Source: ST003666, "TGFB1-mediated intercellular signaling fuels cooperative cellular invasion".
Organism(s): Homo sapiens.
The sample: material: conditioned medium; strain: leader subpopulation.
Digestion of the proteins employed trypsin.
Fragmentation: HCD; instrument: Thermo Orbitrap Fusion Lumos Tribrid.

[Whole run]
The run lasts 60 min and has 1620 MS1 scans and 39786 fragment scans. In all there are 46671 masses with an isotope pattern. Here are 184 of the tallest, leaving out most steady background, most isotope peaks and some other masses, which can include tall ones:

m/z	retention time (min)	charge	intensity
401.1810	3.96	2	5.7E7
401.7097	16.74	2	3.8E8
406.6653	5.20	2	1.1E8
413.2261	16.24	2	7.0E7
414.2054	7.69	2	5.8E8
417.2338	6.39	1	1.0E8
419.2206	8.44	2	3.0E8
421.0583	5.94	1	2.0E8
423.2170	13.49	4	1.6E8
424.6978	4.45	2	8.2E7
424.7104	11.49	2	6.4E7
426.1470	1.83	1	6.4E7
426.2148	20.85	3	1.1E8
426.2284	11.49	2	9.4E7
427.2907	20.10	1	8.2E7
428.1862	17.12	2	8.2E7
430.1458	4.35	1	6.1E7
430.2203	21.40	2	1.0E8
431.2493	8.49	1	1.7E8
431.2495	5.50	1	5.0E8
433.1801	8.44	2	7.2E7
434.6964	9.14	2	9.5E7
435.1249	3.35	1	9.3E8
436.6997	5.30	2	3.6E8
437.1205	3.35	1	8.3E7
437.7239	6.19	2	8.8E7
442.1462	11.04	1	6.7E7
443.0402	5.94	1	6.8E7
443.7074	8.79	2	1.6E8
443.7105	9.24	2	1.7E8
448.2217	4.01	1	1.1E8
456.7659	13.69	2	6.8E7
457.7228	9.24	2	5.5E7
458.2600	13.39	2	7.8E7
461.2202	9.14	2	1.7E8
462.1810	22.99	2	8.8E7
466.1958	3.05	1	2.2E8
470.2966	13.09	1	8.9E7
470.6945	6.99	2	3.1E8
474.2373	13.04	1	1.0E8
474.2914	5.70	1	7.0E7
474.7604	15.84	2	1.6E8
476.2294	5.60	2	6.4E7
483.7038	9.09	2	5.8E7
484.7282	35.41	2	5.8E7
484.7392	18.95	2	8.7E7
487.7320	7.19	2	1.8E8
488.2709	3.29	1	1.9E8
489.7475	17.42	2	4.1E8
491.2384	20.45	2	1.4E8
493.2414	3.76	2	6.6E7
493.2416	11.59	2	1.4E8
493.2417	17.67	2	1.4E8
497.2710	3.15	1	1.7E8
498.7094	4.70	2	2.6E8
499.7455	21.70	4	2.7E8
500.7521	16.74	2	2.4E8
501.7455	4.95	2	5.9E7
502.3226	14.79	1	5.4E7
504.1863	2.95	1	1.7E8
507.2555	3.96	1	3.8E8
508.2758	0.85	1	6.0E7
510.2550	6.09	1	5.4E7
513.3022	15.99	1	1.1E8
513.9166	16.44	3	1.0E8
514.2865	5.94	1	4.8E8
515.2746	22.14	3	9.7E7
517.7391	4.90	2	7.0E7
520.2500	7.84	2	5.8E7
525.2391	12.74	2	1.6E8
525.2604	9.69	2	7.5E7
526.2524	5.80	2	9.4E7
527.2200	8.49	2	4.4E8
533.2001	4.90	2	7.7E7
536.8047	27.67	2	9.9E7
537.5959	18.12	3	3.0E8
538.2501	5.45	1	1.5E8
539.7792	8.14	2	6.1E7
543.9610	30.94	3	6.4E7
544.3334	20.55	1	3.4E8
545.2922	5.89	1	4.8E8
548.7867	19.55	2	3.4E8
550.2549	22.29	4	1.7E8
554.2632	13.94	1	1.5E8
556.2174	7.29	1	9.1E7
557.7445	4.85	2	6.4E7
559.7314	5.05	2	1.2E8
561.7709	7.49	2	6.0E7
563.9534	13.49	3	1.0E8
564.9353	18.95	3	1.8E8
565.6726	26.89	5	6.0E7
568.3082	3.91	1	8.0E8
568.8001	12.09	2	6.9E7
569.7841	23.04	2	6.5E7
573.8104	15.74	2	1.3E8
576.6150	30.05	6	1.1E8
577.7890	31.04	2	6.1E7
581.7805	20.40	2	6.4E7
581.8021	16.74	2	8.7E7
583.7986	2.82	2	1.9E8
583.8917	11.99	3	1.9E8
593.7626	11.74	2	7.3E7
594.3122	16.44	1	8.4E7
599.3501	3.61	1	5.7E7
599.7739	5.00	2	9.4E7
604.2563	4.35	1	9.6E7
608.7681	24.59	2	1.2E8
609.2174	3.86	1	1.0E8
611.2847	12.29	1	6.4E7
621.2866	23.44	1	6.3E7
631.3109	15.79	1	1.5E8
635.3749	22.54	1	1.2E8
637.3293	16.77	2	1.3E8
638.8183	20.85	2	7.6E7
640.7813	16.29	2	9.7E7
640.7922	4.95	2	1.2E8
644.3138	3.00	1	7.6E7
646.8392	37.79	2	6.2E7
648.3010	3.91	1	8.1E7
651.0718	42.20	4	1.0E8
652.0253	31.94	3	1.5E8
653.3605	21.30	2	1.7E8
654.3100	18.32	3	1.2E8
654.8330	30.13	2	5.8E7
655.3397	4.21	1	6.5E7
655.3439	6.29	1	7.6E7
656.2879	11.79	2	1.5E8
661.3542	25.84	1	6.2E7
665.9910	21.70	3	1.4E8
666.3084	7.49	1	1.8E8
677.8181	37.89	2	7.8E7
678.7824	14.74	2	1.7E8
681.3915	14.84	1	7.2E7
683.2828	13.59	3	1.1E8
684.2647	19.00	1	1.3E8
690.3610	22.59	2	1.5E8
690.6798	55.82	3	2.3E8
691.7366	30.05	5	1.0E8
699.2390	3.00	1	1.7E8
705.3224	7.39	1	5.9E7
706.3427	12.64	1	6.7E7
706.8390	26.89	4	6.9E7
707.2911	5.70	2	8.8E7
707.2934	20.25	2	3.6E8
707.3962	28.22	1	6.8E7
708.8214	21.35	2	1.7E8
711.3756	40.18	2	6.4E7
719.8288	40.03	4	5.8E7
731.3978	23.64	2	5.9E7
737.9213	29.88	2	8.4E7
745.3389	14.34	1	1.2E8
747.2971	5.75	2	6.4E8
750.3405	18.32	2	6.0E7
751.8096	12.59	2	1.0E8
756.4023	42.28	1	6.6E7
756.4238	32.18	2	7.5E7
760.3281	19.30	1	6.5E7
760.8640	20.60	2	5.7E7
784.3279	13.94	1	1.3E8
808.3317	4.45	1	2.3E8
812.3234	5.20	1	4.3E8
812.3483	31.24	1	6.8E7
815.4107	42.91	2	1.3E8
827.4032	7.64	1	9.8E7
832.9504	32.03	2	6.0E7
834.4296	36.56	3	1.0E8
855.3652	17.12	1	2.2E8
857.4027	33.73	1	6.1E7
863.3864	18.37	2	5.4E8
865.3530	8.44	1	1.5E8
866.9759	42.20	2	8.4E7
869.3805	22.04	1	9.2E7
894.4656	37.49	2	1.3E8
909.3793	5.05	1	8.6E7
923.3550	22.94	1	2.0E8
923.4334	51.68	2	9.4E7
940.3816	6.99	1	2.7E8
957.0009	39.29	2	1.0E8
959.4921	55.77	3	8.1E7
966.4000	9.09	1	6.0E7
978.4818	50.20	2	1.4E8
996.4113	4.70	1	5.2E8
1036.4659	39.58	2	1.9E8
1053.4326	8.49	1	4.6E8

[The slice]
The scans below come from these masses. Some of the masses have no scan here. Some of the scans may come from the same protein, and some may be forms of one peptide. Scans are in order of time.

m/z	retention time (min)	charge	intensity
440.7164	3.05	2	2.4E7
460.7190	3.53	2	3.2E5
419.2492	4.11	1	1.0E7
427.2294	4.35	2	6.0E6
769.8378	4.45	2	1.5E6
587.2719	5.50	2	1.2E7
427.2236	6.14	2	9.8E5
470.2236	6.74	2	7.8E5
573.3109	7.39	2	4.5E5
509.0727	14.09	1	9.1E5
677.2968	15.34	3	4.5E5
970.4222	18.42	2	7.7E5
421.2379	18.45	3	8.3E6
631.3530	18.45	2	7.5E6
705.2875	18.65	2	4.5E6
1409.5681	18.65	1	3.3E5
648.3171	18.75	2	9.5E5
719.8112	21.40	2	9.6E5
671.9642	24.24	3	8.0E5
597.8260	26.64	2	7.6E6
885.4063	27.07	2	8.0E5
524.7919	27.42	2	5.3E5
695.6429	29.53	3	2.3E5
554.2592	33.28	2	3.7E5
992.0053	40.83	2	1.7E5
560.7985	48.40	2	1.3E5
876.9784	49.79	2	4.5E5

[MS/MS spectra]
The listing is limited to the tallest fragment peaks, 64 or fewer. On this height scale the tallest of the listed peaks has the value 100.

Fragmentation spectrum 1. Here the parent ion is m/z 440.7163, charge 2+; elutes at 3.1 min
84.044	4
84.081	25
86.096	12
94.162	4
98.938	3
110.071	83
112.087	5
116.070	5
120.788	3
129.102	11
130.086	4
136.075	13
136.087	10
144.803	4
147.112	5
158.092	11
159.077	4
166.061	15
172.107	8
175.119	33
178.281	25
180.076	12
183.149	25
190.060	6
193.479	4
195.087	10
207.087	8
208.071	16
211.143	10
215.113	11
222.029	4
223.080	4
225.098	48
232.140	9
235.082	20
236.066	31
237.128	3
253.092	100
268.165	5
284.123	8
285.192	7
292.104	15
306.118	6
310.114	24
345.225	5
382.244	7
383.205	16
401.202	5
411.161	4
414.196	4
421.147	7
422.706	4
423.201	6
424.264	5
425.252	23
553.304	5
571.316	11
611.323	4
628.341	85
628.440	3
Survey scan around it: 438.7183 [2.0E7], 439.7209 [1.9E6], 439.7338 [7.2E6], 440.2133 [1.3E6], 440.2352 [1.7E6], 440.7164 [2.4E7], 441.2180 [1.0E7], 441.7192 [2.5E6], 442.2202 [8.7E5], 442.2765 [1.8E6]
Peak labels: 84.044 = E-H2O immonium, 86.096 = L/I immonium, 110.071 = H immonium, 112.087 = R-NH3 immonium, 158.092 = y1-NH3, 175.119 = y1, 183.149 = internal PI-CO, 195.087 = internal HG, 211.143 = internal PI, 215.113 = y2-NH3, 225.098 = a2, 232.140 = y2, 235.082 = b2-H2O, 253.092 = b2, 268.165 = internal PIG, 284.123 = internal GEP, 292.104 = b3-H2O, 310.114 = b3, 345.225 = y3, 383.205 = y7^2, 421.147 = b4-H2O, 424.264 = y4-H2O, 425.252 = y4-NH3, 553.304 = y5-H2O, 571.316 = y5, 628.341 = y6
Top candidate: DHGEPIGR
Estimated probability: 0.99
Also possible: none

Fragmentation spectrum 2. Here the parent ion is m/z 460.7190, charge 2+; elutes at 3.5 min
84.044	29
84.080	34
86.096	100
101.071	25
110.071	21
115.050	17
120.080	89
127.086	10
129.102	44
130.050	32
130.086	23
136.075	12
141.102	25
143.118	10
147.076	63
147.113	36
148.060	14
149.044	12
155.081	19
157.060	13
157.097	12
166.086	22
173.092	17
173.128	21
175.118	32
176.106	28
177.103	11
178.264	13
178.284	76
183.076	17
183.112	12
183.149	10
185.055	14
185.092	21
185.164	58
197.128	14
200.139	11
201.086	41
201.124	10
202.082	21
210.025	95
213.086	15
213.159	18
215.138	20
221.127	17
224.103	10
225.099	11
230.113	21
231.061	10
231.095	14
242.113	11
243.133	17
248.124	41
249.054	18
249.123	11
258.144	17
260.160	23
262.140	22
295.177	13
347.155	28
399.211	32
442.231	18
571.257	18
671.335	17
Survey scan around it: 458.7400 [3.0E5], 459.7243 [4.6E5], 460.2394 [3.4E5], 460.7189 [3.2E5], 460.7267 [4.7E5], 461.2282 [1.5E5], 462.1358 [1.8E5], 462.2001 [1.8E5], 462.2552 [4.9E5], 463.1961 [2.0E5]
Peak labels: 84.080 = K-NH3 immonium, 86.096 = L/I immonium, 129.102 = y1-H2O, 130.086 = y1-NH3, 147.113 = y1, 185.055 = b2-NH3, 202.082 = b2, 262.140 = y2
Top candidate: SNASDALDK
Estimated probability: 0.30
Also possible: none

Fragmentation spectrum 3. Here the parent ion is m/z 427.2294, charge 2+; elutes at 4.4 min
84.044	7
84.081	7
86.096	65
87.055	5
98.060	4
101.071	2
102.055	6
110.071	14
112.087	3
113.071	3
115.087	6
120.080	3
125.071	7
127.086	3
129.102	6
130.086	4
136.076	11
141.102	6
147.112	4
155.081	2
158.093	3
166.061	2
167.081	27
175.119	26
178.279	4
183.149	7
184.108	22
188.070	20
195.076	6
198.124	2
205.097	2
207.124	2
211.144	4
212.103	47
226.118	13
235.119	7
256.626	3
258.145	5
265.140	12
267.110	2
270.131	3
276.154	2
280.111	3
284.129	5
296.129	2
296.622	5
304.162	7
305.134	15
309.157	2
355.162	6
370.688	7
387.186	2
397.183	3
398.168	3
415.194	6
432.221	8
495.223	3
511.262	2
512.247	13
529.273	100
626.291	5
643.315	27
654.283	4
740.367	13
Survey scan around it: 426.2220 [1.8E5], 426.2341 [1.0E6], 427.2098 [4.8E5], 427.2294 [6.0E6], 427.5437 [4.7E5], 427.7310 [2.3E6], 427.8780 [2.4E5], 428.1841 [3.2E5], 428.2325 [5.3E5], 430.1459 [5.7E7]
Peak labels: 84.044 = E-H2O immonium, 86.096 = L/I immonium, 87.055 = N immonium, 101.071 = Q immonium, 102.055 = E immonium, 112.087 = R-NH3 immonium, 158.093 = y1-NH3, 175.119 = y1, 183.149 = a2, 184.108 = internal PN-CO, 198.124 = internal PQ-CO, 211.144 = b2, 212.103 = internal PN, 226.118 = internal PQ, 256.626 = y4-NH3^2, 265.140 = y4^2, 304.162 = y2, 309.157 = internal PNP, 355.162 = internal PQE, 370.688 = y6^2, 415.194 = y3-NH3, 432.221 = y3, 511.262 = y4-H2O, 512.247 = y4-NH3, 529.273 = y4, 626.291 = y5-NH3, 643.315 = y5, 740.367 = y6
Top candidate: IPNPQER
Estimated probability: 0.99
Also possible: none

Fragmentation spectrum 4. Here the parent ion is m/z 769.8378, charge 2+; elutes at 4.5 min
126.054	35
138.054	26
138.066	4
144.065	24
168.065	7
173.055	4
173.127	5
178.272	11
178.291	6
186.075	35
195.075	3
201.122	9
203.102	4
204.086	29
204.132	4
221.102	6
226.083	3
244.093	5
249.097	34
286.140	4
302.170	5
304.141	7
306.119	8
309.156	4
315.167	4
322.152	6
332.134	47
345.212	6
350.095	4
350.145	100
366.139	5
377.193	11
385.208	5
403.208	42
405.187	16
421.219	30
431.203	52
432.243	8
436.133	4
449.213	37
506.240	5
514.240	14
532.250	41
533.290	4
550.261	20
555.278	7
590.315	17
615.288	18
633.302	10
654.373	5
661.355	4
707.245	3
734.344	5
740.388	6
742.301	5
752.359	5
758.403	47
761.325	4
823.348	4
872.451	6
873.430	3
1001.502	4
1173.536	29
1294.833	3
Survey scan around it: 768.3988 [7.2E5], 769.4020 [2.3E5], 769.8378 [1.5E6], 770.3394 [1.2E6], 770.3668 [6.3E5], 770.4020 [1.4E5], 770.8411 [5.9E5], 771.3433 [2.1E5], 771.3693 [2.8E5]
Peak labels: 138.054 = HexNAc fragment, 144.065 = HexNAc fragment, 168.065 = HexNAc-2H2O, 173.055 = b2, 186.075 = HexNAc-H2O, 204.086 = HexNAc, 204.132 = y2, 286.140 = internal VEG, 315.167 = y3-H2O, 366.139 = HexHexNAc, 432.243 = y4, 533.290 = y5, 555.278 = internal PAGTVE, 590.315 = y6, 661.355 = y7, 740.388 = y8-H2O, 742.301 = b8, 758.403 = y8, 823.348 = b9-H2O, 872.451 = y9, 1001.502 = y10, 1173.536 = Y0
Top candidate: GDENPAGT[+365.1322]VEGK
Estimated probability: 0.90
Also possible: none

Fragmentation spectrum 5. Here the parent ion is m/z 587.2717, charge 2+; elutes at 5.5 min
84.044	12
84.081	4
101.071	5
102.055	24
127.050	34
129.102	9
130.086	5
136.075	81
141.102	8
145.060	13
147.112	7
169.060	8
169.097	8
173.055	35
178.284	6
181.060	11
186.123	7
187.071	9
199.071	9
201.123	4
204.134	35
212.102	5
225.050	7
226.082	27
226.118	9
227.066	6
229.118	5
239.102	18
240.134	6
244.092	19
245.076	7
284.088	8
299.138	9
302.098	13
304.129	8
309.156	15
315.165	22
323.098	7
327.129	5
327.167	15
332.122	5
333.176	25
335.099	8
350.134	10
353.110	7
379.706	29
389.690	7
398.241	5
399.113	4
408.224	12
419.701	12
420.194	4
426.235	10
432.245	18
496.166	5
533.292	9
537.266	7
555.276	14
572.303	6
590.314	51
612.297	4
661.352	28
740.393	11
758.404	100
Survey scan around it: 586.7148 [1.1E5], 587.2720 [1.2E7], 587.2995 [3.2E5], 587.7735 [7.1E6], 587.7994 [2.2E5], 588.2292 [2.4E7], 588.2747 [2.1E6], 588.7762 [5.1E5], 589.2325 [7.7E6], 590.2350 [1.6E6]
Peak labels: 84.044 = E-H2O immonium, 84.081 = K-NH3 immonium, 102.055 = E immonium, 129.102 = y1-H2O, 130.086 = y1-NH3, 141.102 = internal PA-CO, 145.060 = a2, 147.112 = y1, 169.060 = internal EG-H2O, 169.097 = internal PA, 173.055 = b2, 186.123 = y2-H2O, 187.071 = internal EG, 201.123 = internal TV, 204.134 = y2, 212.102 = internal NP, 226.082 = internal EN-H2O, 226.118 = internal PAG, 227.066 = internal DE-H2O, 229.118 = internal VE, 244.092 = internal EN, 245.076 = internal DE, 284.088 = b3-H2O, 302.098 = b3, 315.165 = y3-H2O, 327.167 = internal PAGT, 333.176 = y3, 379.706 = y8^2, 399.113 = b4-NH3, 426.235 = internal PAGTV, 432.245 = y4, 496.166 = b5-NH3, 533.292 = y5, 555.276 = internal PAGTVE, 572.303 = y6-H2O, 590.314 = y6, 661.352 = y7, 740.393 = y8-H2O, 758.404 = y8
Top candidate: GDENPAGTVEGK
Estimated probability: 0.99
Also possible: none

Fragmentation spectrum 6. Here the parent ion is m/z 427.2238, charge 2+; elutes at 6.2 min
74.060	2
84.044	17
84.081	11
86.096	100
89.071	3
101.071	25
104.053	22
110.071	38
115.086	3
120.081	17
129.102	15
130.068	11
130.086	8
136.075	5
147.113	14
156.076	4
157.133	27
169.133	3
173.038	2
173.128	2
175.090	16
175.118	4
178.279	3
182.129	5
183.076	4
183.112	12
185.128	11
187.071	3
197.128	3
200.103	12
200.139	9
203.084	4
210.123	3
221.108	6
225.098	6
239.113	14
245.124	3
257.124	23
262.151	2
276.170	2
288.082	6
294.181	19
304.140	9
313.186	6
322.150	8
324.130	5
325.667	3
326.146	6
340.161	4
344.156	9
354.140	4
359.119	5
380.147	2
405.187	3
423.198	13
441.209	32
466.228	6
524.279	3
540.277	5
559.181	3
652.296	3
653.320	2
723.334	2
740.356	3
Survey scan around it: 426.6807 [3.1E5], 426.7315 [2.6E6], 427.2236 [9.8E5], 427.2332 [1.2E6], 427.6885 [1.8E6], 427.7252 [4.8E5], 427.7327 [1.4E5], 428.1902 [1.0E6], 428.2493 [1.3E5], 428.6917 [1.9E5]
Peak labels: 84.044 = E-H2O immonium, 86.096 = L/I immonium, 136.075 = Y immonium, 173.128 = a2, 175.118 = y1, 183.112 = b2-H2O, 245.124 = y2-NH3, 262.151 = y2, 380.147 = internal SEY, 524.279 = y4, 653.320 = y5, 723.334 = y6-NH3, 740.356 = y6
Top candidate: LSEYVSR
Estimated probability: 0.80
Also possible: none

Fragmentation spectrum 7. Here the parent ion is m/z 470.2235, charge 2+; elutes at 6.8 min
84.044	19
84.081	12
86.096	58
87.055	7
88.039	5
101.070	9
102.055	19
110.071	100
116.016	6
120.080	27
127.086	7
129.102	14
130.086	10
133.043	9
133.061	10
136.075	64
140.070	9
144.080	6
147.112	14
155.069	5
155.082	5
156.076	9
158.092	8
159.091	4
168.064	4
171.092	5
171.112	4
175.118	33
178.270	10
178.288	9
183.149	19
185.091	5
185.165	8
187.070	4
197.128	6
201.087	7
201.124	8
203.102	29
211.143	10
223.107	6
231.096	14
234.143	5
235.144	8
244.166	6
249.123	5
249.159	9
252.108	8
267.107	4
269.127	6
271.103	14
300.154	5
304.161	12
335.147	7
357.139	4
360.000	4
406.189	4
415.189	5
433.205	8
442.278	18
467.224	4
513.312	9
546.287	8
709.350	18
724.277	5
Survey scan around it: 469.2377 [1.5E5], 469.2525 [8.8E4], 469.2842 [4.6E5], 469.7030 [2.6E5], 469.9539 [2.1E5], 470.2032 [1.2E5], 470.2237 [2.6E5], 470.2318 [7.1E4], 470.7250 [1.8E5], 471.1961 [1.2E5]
Peak labels: 84.044 = E-H2O immonium, 86.096 = L/I immonium, 102.055 = E immonium, 136.075 = Y immonium, 158.092 = y1-NH3, 175.118 = y1, 203.102 = a2, 231.096 = b2, 304.161 = y2, 415.189 = y3-H2O, 433.205 = y3, 546.287 = y4, 709.350 = y5
Top candidate: TEYLEER
Estimated probability: 0.98
Also possible: none

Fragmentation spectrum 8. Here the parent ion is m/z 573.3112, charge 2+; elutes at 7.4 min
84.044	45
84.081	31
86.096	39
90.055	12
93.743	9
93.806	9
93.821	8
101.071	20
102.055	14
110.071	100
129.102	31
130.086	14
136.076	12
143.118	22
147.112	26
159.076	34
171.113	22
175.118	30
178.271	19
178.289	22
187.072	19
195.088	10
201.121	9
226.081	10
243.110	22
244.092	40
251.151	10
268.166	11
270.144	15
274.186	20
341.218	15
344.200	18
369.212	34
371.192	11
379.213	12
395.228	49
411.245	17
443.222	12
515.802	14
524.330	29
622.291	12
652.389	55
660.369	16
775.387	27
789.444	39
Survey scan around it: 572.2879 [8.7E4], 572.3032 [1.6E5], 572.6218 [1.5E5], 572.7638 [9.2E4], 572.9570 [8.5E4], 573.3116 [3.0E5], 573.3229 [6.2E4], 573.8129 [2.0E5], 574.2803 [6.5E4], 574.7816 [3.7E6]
Peak labels: 84.044 = Q-NH3 immonium, 86.096 = L/I immonium, 101.071 = Q immonium, 110.071 = H immonium, 143.118 = internal GL-CO, 159.076 = a2, 171.113 = internal GL, 175.118 = y1, 187.072 = b2, 226.081 = b3-H2O, 244.092 = b3, 251.151 = internal LH, 274.186 = y2, 395.228 = y6^2, 411.245 = y3, 515.802 = y9^2, 524.330 = y4, 622.291 = b6, 652.389 = y5, 789.444 = y6
Top candidate: DAGLHQLHVR
Estimated probability: 0.99
Also possible: none

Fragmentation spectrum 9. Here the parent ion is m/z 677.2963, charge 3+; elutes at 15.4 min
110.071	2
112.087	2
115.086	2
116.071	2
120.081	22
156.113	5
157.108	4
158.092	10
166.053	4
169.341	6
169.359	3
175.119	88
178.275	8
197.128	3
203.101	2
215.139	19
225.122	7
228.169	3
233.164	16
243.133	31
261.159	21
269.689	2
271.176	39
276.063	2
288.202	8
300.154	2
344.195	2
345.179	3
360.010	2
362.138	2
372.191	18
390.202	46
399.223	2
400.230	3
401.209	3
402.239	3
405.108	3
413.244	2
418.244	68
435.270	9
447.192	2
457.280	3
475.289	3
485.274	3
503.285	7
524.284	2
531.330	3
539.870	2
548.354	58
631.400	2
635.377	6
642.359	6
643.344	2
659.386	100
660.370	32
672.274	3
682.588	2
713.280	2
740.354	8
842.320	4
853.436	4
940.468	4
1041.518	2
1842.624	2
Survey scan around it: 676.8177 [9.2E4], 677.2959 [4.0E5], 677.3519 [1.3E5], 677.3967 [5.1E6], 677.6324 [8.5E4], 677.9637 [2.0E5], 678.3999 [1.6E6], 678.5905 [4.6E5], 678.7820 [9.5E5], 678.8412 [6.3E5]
Peak labels: 110.071 = H immonium, 112.087 = R-NH3 immonium, 157.108 = y1-H2O, 158.092 = y1-NH3, 175.119 = y1, 344.195 = y3-NH3, 524.284 = y4, 713.280 = b7, 740.354 = y6, 842.320 = b8, 853.436 = y7, 940.468 = y8, 1041.518 = y9
Top candidate: HTSQSGDEM[+15.9949]TSLSEYVSR
Estimated probability: 0.90
Also possible: none

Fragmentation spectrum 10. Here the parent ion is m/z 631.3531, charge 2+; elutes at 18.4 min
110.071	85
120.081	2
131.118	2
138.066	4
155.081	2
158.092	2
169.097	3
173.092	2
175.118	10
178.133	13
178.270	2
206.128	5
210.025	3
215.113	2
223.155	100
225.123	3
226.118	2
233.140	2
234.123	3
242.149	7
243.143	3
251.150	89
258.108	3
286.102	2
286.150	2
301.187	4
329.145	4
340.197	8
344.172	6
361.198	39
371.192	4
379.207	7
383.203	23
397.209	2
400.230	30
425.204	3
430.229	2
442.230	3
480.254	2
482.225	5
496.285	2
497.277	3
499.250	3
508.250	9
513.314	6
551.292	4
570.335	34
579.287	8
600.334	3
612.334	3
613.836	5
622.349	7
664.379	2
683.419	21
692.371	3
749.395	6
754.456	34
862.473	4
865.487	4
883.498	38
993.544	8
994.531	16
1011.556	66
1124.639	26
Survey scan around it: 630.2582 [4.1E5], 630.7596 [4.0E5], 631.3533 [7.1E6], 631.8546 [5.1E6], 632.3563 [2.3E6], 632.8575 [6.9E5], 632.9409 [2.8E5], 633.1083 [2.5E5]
Peak labels: 110.071 = H immonium, 158.092 = y1-NH3, 169.097 = internal PA, 175.118 = y1, 215.113 = y2-NH3, 223.155 = a2, 226.118 = internal PAG, 233.140 = b2-H2O, 242.149 = internal LQ, 251.150 = b2, 258.108 = internal QE, 286.150 = y3-NH3, 329.145 = internal QEA, 361.198 = b3-H2O, 371.192 = internal LQE, 379.207 = b3, 383.203 = y4-NH3, 400.230 = y4, 442.230 = internal LQEA, 480.254 = a4, 496.285 = y5-NH3, 497.277 = y10-H2O^2, 508.250 = b4, 513.314 = y5, 551.292 = a5, 570.335 = y6, 579.287 = b5, 622.349 = precursor-H2O^2, 664.379 = a6, 683.419 = y7, 692.371 = b6, 749.395 = b7, 754.456 = y8, 862.473 = b8, 865.487 = y9-H2O, 883.498 = y9, 993.544 = y10-H2O, 994.531 = y10-NH3, 1011.556 = y10, 1124.639 = y11
Top candidate: HLQEALGLPAGR
Estimated probability: 0.99
Also possible: none

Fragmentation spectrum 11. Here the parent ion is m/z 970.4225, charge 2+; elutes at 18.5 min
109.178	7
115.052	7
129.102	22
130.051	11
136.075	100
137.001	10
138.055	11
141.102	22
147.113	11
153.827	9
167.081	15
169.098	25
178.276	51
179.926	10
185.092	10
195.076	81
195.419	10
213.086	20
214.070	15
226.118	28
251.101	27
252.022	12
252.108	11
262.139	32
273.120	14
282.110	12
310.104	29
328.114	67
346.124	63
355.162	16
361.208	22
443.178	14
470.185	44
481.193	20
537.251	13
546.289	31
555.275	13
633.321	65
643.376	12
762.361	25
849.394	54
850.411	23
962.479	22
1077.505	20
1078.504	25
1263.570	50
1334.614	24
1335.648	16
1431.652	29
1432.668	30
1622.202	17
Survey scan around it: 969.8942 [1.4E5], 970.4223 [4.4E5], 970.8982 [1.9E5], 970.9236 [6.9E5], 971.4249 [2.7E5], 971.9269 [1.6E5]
Peak labels: 129.102 = y1-H2O, 136.075 = Y immonium, 141.102 = internal PA-CO, 147.113 = y1, 169.098 = internal PA, 213.086 = b2-H2O, 226.118 = internal PAG, 262.139 = y2, 273.120 = internal SGQ, 328.114 = b3-H2O, 346.124 = b3, 355.162 = internal PAGE, 361.208 = y3, 470.185 = internal PAGED, 546.289 = y5, 633.321 = y6, 762.361 = y7, 849.394 = y8, 962.479 = y9, 1077.505 = y10, 1078.504 = y10 M+1, 1263.570 = y12, 1334.614 = y13, 1431.652 = y14
Top candidate: ETDYPAGEDLSESGQVDK
Estimated probability: 0.99
Also possible: none

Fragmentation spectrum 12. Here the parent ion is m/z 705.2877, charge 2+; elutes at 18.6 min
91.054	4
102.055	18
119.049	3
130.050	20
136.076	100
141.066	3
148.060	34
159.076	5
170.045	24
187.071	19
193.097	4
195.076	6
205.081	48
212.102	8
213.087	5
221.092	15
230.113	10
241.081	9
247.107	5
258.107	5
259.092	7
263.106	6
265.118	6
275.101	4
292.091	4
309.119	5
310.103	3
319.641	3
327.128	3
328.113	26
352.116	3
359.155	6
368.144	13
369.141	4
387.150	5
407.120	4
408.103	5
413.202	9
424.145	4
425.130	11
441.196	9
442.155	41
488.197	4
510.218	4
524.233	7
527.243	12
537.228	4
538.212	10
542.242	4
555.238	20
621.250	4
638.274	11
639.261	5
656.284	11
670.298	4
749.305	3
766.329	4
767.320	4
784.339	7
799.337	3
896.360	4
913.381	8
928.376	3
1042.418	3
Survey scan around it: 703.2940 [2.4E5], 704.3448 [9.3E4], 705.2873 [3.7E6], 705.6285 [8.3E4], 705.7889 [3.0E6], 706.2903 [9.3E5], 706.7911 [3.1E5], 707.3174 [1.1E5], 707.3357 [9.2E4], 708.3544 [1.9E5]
Peak labels: 102.055 = E immonium, 130.050 = y1-H2O, 136.076 = Y immonium, 148.060 = y1, 187.071 = y2-H2O, 193.097 = internal YG-CO, 195.076 = b2-NH3, 205.081 = y2, 212.102 = b2, 213.087 = internal PD, 221.092 = internal YG, 230.113 = internal TQ, 241.081 = internal EE-H2O, 258.107 = internal QE, 259.092 = internal EE, 309.119 = b3-H2O, 310.103 = b3-NH3, 327.128 = b3, 328.113 = internal PDD, 359.155 = internal TQE, 368.144 = y3, 369.141 = internal QEE-H2O, 387.150 = internal QEE, 424.145 = b4-H2O, 425.130 = b4-NH3, 441.196 = internal PDDI, 442.155 = b4, 488.197 = internal TQEE, 527.243 = a5, 537.228 = b5-H2O, 538.212 = b5-NH3, 542.242 = internal PDDIT, 555.238 = b5, 638.274 = b6-H2O, 639.261 = b6-NH3, 656.284 = b6, 670.298 = internal PDDITQ, 766.329 = b7-H2O, 767.320 = b7-NH3, 784.339 = b7, 896.360 = b8-NH3, 913.381 = b8, 1042.418 = b9
Top candidate: NPDDITQEEYGE
Estimated probability: 0.99
Also possible: none

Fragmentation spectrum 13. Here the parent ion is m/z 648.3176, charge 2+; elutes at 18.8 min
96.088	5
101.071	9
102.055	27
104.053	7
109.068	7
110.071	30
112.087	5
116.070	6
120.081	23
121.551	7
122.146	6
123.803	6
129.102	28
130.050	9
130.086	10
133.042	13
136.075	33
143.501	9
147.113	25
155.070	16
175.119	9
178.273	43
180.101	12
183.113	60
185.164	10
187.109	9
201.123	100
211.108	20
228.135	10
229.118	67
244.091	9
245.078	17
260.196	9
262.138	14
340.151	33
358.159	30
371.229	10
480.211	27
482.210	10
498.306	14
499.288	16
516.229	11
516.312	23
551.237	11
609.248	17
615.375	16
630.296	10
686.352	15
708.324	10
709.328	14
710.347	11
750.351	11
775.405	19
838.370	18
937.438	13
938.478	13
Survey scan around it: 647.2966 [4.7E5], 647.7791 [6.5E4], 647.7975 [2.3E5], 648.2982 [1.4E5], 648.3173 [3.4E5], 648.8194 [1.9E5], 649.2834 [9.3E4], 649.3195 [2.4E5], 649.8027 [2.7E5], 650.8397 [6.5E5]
Peak labels: 101.071 = Q immonium, 102.055 = E immonium, 129.102 = y1-H2O, 130.086 = y1-NH3, 133.042 = C(cam) immonium, 136.075 = Y immonium, 147.113 = y1, 201.123 = a2, 211.108 = b2-H2O, 228.135 = internal VQ, 229.118 = b2, 245.078 = internal DE, 260.196 = y2, 340.151 = b3-H2O, 358.159 = b3, 371.229 = y3-NH3, 499.288 = y4-NH3, 516.312 = y4, 615.375 = y5, 775.405 = y6, 938.478 = y7
Top candidate: IDEYC[+57.0215]VQQLK
Estimated probability: 0.99
Also possible: none

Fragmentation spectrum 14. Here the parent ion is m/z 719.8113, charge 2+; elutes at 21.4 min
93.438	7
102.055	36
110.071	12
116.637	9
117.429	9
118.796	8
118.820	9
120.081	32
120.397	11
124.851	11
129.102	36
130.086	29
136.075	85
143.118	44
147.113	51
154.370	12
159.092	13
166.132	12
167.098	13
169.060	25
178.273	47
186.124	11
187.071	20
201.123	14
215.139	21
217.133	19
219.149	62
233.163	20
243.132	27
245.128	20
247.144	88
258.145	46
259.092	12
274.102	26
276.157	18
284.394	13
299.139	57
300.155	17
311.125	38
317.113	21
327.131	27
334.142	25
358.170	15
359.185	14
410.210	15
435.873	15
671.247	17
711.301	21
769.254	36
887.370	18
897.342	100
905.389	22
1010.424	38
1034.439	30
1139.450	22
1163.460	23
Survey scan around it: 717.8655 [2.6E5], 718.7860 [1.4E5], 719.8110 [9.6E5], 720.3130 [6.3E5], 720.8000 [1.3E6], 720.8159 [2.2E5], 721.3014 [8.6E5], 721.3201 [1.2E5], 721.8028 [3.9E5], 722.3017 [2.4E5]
Peak labels: 102.055 = a1, 129.102 = y1-H2O, 130.086 = y1-NH3, 147.113 = y1, 169.060 = b2-H2O, 187.071 = b2, 258.145 = y2-H2O, 276.157 = y2, 300.155 = b3, 671.247 = y5, 711.301 = precursor-NH3^2, 887.370 = b8-H2O, 897.342 = y7, 905.389 = b8, 1010.424 = y8, 1034.439 = b9, 1139.450 = y9, 1163.460 = b10
Top candidate: EGLELPEDEEEK with a sodium ion in place of a proton (+21.982 Da) (unlocalised)
Estimated probability: 0.90
Also possible: none

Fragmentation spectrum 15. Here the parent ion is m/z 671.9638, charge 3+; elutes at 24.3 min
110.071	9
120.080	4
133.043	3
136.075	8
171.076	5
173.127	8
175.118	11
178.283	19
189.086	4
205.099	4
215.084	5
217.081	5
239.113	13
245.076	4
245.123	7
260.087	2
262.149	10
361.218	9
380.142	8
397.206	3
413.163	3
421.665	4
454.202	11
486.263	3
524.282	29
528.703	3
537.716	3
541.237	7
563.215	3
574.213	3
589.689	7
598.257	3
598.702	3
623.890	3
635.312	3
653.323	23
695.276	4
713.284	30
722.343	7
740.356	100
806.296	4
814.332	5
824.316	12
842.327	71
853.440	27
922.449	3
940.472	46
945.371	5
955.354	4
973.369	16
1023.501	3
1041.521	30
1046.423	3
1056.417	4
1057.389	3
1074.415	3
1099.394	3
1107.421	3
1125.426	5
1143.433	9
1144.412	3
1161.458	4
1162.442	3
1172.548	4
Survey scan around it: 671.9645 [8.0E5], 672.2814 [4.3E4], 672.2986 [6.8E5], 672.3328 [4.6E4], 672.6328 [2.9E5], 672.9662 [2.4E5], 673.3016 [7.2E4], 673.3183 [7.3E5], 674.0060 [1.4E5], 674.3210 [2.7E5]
Relative to scan 9, the neutral mass is about 16.00 Da lighter. Shared peaks include that scan's b7, b8, y1, y4, y6, y7, y8 and y9.
Peak labels: 110.071 = H immonium, 136.075 = Y immonium, 171.076 = internal TS-H2O, 175.118 = y1, 189.086 = internal TS, 217.081 = internal SE, 239.113 = b2, 245.076 = internal DE, 245.123 = y2-NH3, 260.087 = internal SGD, 262.149 = y2, 361.218 = y3, 380.142 = internal SEY, 421.665 = b8^2, 454.202 = b4, 524.282 = y4, 528.703 = b10-H2O^2, 537.716 = b10^2, 541.237 = b5, 598.257 = b6, 635.312 = y5-H2O, 653.323 = y5, 695.276 = b7-H2O, 713.284 = b7, 722.343 = y6-H2O, 740.356 = y6, 814.332 = a8, 824.316 = b8-H2O, 842.327 = b8, 853.440 = y7, 922.449 = y8-H2O, 940.472 = y8, 945.371 = a9, 955.354 = b9-H2O, 973.369 = b9, 1023.501 = y9-H2O, 1041.521 = y9, 1046.423 = a10, 1056.417 = b10-H2O, 1057.389 = b10-NH3, 1074.415 = b10, 1143.433 = b11-H2O, 1144.412 = b11-NH3, 1161.458 = b11, 1172.548 = y10
Top candidate: HTSQSGDEMTSLSEYVSR
Estimated probability: 0.99
Also possible: none

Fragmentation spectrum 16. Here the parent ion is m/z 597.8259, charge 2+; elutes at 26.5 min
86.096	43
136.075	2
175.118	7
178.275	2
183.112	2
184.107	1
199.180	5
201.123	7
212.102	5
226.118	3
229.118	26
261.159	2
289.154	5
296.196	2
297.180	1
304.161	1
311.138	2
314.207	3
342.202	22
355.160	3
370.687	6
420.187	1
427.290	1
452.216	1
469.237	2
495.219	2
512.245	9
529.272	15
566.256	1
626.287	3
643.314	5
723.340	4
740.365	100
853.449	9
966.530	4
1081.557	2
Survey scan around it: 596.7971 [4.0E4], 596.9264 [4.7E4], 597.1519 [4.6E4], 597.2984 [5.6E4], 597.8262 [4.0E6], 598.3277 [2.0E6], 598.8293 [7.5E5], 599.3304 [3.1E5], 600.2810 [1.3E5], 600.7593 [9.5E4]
Relative to scan 3, the neutral mass is about 341.19 Da heavier. Shared peaks include that scan's y1, y2, y4, y5, y6 and y6^2.
Peak labels: 86.096 = L/I immonium, 175.118 = y1, 184.107 = internal PN-CO, 201.123 = a2, 212.102 = internal PN, 226.118 = internal PQ, 229.118 = b2, 304.161 = y2, 314.207 = a3, 342.202 = b3, 355.160 = internal PQE, 370.687 = y6^2, 512.245 = y4-NH3, 529.272 = y4, 566.256 = internal PNPQE, 626.287 = y5-NH3, 643.314 = y5, 723.340 = y6-NH3, 740.365 = y6, 853.449 = y7, 966.530 = y8, 1081.557 = y9
Top candidate: IDIIPNPQER
Estimated probability: 0.99
Also possible: none

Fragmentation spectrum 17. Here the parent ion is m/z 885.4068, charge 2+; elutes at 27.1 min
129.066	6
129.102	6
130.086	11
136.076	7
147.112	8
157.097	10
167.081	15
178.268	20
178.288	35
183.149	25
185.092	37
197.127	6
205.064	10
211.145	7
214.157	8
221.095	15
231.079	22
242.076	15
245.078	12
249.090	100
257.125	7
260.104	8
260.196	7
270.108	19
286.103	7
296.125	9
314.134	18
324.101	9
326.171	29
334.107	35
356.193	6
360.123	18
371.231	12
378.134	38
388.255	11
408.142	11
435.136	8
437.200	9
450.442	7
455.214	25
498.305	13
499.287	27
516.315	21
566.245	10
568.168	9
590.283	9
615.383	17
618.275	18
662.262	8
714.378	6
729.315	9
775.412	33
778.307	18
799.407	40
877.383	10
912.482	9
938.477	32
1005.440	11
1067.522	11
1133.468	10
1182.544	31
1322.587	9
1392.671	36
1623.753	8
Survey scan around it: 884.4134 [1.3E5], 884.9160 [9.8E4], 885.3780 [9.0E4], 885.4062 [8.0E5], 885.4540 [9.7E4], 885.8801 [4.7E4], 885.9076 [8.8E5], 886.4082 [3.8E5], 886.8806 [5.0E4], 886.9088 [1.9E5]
Against scan 13, this peptide measures about 474.18 Da heavier. Shared peaks include scan 13's y1, y2, y4, y5, y6 and y7.
Peak labels: 129.102 = y1-H2O, 130.086 = y1-NH3, 136.076 = Y immonium, 147.112 = y1, 183.149 = internal PI-CO, 185.092 = b2-CH4SO, 211.145 = internal PI, 221.095 = a2, 231.079 = b2-H2O, 245.078 = internal DE, 249.090 = b2, 257.125 = internal QQ, 260.104 = internal C[+57.0215]V, 260.196 = y2, 314.134 = b3-CH4SO, 324.101 = internal YC[+57.0215], 326.171 = internal PID, 356.193 = internal VQQ, 360.123 = b3-H2O, 371.231 = y3-NH3, 378.134 = b3, 388.255 = y3, 408.142 = internal DEY, 455.214 = internal EPID, 498.305 = y4-H2O, 499.287 = y4-NH3, 516.315 = y4, 568.168 = internal DEYC[+57.0215], 615.383 = y5, 618.275 = internal PIDEY, 775.412 = y6, 778.307 = internal PIDEYC[+57.0215], 938.477 = y7, 1067.522 = y8, 1182.544 = y9, 1392.671 = y11
Top candidate: M[+15.9949]TEPIDEYC[+57.0215]VQQLK
Estimated probability: 0.99
Also possible: none

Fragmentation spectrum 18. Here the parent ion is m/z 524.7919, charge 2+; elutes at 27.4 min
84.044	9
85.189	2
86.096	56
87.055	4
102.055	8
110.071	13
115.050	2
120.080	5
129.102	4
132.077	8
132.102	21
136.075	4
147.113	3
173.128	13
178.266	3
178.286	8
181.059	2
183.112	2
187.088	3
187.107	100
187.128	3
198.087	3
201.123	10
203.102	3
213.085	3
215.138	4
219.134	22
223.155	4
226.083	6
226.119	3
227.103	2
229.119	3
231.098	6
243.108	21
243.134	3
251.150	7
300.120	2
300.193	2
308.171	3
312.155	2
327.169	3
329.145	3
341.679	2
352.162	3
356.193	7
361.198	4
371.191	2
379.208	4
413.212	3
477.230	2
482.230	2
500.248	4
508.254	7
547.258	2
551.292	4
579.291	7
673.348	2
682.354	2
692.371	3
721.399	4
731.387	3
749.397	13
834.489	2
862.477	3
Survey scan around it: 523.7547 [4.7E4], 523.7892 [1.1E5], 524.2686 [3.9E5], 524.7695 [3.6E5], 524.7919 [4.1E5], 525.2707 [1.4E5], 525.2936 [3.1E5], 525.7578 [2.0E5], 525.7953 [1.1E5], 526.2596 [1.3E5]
Relative to scan 10, the neutral mass is about 213.12 Da lighter. Recurring here: scan 10's b2, b3, b4, b5, b6, b7 and b8. Moved by the same mass: scan 10's y4 to 187.107 (y2 here), y5 to 300.193 (y3 here).
Peak labels: 84.044 = E-H2O immonium, 86.096 = L/I immonium, 102.055 = E immonium, 110.071 = H immonium, 187.107 = y2, 223.155 = a2, 251.150 = b2, 300.193 = y3, 329.145 = internal QEA, 361.198 = b3-H2O, 371.191 = internal LQE, 379.208 = b3, 508.254 = b4, 551.292 = a5, 579.291 = b5, 692.371 = b6, 721.399 = a7, 731.387 = b7-H2O, 749.397 = b7, 862.477 = b8
Top candidate: HLQEALGLPA
Estimated probability: 0.99
Also possible: none

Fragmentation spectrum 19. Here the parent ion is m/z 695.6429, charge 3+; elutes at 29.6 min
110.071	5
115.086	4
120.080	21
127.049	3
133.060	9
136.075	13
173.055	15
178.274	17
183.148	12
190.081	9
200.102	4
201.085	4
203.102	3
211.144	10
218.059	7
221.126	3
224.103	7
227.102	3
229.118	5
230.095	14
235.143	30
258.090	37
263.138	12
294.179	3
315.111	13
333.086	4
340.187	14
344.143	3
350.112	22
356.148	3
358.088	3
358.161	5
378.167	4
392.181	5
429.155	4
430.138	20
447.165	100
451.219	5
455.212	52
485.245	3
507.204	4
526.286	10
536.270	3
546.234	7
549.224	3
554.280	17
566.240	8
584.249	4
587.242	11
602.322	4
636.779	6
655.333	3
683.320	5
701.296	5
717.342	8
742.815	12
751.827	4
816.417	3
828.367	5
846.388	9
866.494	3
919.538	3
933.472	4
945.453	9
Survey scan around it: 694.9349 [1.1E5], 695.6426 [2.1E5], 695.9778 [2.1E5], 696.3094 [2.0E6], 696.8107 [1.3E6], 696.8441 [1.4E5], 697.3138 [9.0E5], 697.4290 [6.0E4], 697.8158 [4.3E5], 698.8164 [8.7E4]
Peak labels: 110.071 = H immonium, 120.080 = F immonium, 200.102 = y2-H2O, 201.085 = y2-NH3, 227.102 = b2, 356.148 = b3, 455.212 = b4, 587.242 = b10^2, 636.779 = b11^2, 701.296 = b12^2, 742.815 = b13-H2O^2, 751.827 = b13^2
Top candidate: PEEVHHGEEEVETFAFQA
Estimated probability: 0.75
Also possible: none

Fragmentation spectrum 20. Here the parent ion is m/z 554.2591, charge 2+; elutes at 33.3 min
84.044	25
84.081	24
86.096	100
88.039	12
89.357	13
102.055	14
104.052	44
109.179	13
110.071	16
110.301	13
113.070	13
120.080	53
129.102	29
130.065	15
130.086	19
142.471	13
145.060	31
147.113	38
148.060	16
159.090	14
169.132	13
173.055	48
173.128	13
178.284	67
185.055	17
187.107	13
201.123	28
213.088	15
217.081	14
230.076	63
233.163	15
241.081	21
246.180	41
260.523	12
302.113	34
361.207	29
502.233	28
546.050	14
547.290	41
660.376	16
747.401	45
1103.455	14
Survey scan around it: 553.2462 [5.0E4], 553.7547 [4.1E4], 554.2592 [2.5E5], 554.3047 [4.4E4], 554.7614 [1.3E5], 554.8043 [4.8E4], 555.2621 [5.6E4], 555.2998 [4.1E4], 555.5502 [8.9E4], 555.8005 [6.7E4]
Peak labels: 84.081 = K-NH3 immonium, 86.096 = L/I immonium, 88.039 = a1, 104.052 = M immonium, 129.102 = y1-H2O, 130.086 = y1-NH3, 145.060 = a2, 147.113 = y1, 159.090 = W immonium, 173.055 = b2, 173.128 = internal SI-CO, 201.123 = internal SI, 230.076 = b3, 246.180 = y2, 302.113 = internal WD, 361.207 = y3, 547.290 = y4, 747.401 = y6
Top candidate: DGGMSIWDVK
Estimated probability: 0.99
Also possible: none

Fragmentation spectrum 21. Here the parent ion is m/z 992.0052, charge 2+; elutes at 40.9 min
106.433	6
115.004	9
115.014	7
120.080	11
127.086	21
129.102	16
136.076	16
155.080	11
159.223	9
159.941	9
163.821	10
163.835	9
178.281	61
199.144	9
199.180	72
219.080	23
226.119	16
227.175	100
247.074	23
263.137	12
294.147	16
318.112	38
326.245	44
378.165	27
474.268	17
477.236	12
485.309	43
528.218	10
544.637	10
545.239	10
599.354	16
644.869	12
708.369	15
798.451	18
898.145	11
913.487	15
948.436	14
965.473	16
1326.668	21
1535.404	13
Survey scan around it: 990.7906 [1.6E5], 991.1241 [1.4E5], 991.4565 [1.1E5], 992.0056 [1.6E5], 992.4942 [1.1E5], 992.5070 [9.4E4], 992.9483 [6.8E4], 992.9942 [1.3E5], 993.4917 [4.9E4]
Peak labels: 120.080 = F immonium, 129.102 = y1-H2O, 136.076 = Y immonium, 199.180 = a2, 227.175 = b2, 326.245 = b3, 378.165 = internal VYD, 474.268 = y4, 477.236 = internal VVYD, 708.369 = y6, 948.436 = y8-NH3, 965.473 = y8
Top candidate: IIVVYDVTDQESFNNVK
Estimated probability: 0.90
Also possible: none

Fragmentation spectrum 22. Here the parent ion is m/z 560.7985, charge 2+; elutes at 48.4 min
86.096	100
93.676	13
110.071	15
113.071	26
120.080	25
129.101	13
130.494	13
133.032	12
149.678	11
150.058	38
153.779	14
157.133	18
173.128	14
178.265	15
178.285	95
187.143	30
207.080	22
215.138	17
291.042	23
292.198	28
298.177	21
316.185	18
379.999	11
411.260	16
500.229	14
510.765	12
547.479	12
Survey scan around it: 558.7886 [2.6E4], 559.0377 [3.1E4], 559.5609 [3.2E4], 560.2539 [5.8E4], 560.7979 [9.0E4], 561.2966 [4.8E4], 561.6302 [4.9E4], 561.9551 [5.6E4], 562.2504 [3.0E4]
Peak labels: 86.096 = L/I immonium, 150.058 = y1, 187.143 = a2, 207.080 = y2, 215.138 = b2, 298.177 = b3-H2O, 316.185 = b3, 411.260 = b4-H2O
Top candidate: TLTIVDTGIGM
Estimated probability: 0.35
Also possible: TLTLVDTGIGM (0.35)
The sequence fits with Ile and with Leu.

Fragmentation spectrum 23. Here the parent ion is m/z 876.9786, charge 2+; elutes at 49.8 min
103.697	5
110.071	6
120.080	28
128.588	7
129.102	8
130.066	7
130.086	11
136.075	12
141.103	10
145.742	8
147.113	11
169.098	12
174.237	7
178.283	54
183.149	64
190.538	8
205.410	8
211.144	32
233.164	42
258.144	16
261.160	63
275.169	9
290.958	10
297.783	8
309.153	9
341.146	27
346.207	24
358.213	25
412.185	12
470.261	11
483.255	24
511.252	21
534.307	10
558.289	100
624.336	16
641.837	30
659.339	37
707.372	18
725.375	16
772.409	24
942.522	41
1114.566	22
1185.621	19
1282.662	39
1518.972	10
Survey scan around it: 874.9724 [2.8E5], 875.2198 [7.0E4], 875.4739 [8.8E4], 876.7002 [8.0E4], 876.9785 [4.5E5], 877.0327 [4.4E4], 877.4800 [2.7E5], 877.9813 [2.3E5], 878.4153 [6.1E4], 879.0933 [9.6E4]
Peak labels: 120.080 = F immonium, 129.102 = y1-H2O, 130.086 = y1-NH3, 141.103 = internal PA-CO, 147.113 = y1, 169.098 = internal PA, 183.149 = internal PL-CO, 211.144 = internal PL, 233.164 = a2, 258.144 = y2-NH3, 261.160 = b2, 275.169 = y2, 341.146 = internal PAGD, 346.207 = y3, 358.213 = b3, 412.185 = internal PDAQ, 511.252 = internal PAGDGL, 558.289 = y5, 641.837 = y13^2, 659.339 = y6, 772.409 = y7, 942.522 = y9, 1114.566 = y11, 1185.621 = y12, 1282.662 = y13
Top candidate: IFPLPAGDGLLTPDAQK
Estimated probability: 0.99
Also possible: none

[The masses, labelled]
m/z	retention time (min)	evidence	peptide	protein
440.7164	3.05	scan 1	DHGEPIGR	HSP90AB1 (or a close relative)
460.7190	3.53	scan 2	SNASDALDK (only a guess)	HSP90AB1 (or a close relative), if the peptide is right
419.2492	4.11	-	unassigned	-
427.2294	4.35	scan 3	IPNPQER	HSP90AB1 (or a close relative)
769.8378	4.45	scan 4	GDENPAGT[+365.1322]VEGK	CLEC11A
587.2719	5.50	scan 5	GDENPAGTVEGK	CLEC11A
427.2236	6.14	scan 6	LSEYVSR (uncertain)	HSP90AB1, if the peptide is right
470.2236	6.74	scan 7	TEYLEER	HSP90AB1 (or a close relative)
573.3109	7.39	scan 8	DAGLHQLHVR	CLEC11A
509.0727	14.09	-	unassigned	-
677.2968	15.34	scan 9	HTSQSGDEM[+15.9949]TSLSEYVSR	HSP90AB1
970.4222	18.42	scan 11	ETDYPAGEDLSESGQVDK	SPAG9
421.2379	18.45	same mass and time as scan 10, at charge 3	HLQEALGLPAGR	CLEC11A
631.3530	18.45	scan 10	HLQEALGLPAGR	CLEC11A
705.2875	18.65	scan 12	NPDDITQEEYGE	HSP90AB1
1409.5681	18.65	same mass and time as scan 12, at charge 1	NPDDITQEEYGE	HSP90AB1
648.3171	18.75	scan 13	IDEYC[+57.0215]VQQLK	HSP90AB1 (or a close relative)
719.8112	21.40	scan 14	EGLELPEDEEEK, carrying a sodium ion in place of a proton (+21.982 Da) at an undetermined site	HSP90AB1 (or a close relative)
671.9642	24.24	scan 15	HTSQSGDEMTSLSEYVSR	HSP90AB1
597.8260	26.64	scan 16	IDIIPNPQER	HSP90AB1 (or a close relative)
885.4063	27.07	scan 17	M[+15.9949]TEPIDEYC[+57.0215]VQQLK	HSP90AB1 (or a close relative)
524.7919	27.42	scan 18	HLQEALGLPA	CLEC11A
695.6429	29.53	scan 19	PEEVHHGEEEVETFAFQA (uncertain)	HSP90AB1 (or a close relative), if the peptide is right
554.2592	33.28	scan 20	DGGMSIWDVK	ARPC1B
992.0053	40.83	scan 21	IIVVYDVTDQESFNNVK	RAB1A
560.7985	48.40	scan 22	TLTIVDTGIGM (only a guess)	HSP90AB1 (or a close relative), if the peptide is right
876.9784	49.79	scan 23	IFPLPAGDGLLTPDAQK	SPAG9

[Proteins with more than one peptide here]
- Scans 1, 3, 7, 9, 12, 13, 14, 15, 16 and 17: 9 peptides of Heat shock protein HSP 90-beta (HSP90AB1, P08238). These scans cover residues 73-82, 170-177, 190-196, 292-303, 458-475, 513-526 and 539-550 of its 724 residues. 7 of the peptides could also come from a close relative. Scans 2, 6, 19 and 22 may belong here too.
- Scans 4, 5, 8, 10 and 18: 4 peptides of C-type lectin domain family 11 member A (CLEC11A, Q9Y240). These scans cover residues 50-73 and 119-128 of its 323 residues.
- Scans 11 and 23: 2 peptides of C-Jun-amino-terminal kinase-interacting protein 4 (SPAG9, O60271). These scans cover residues 206-222 and 803-820 of its 1321 residues.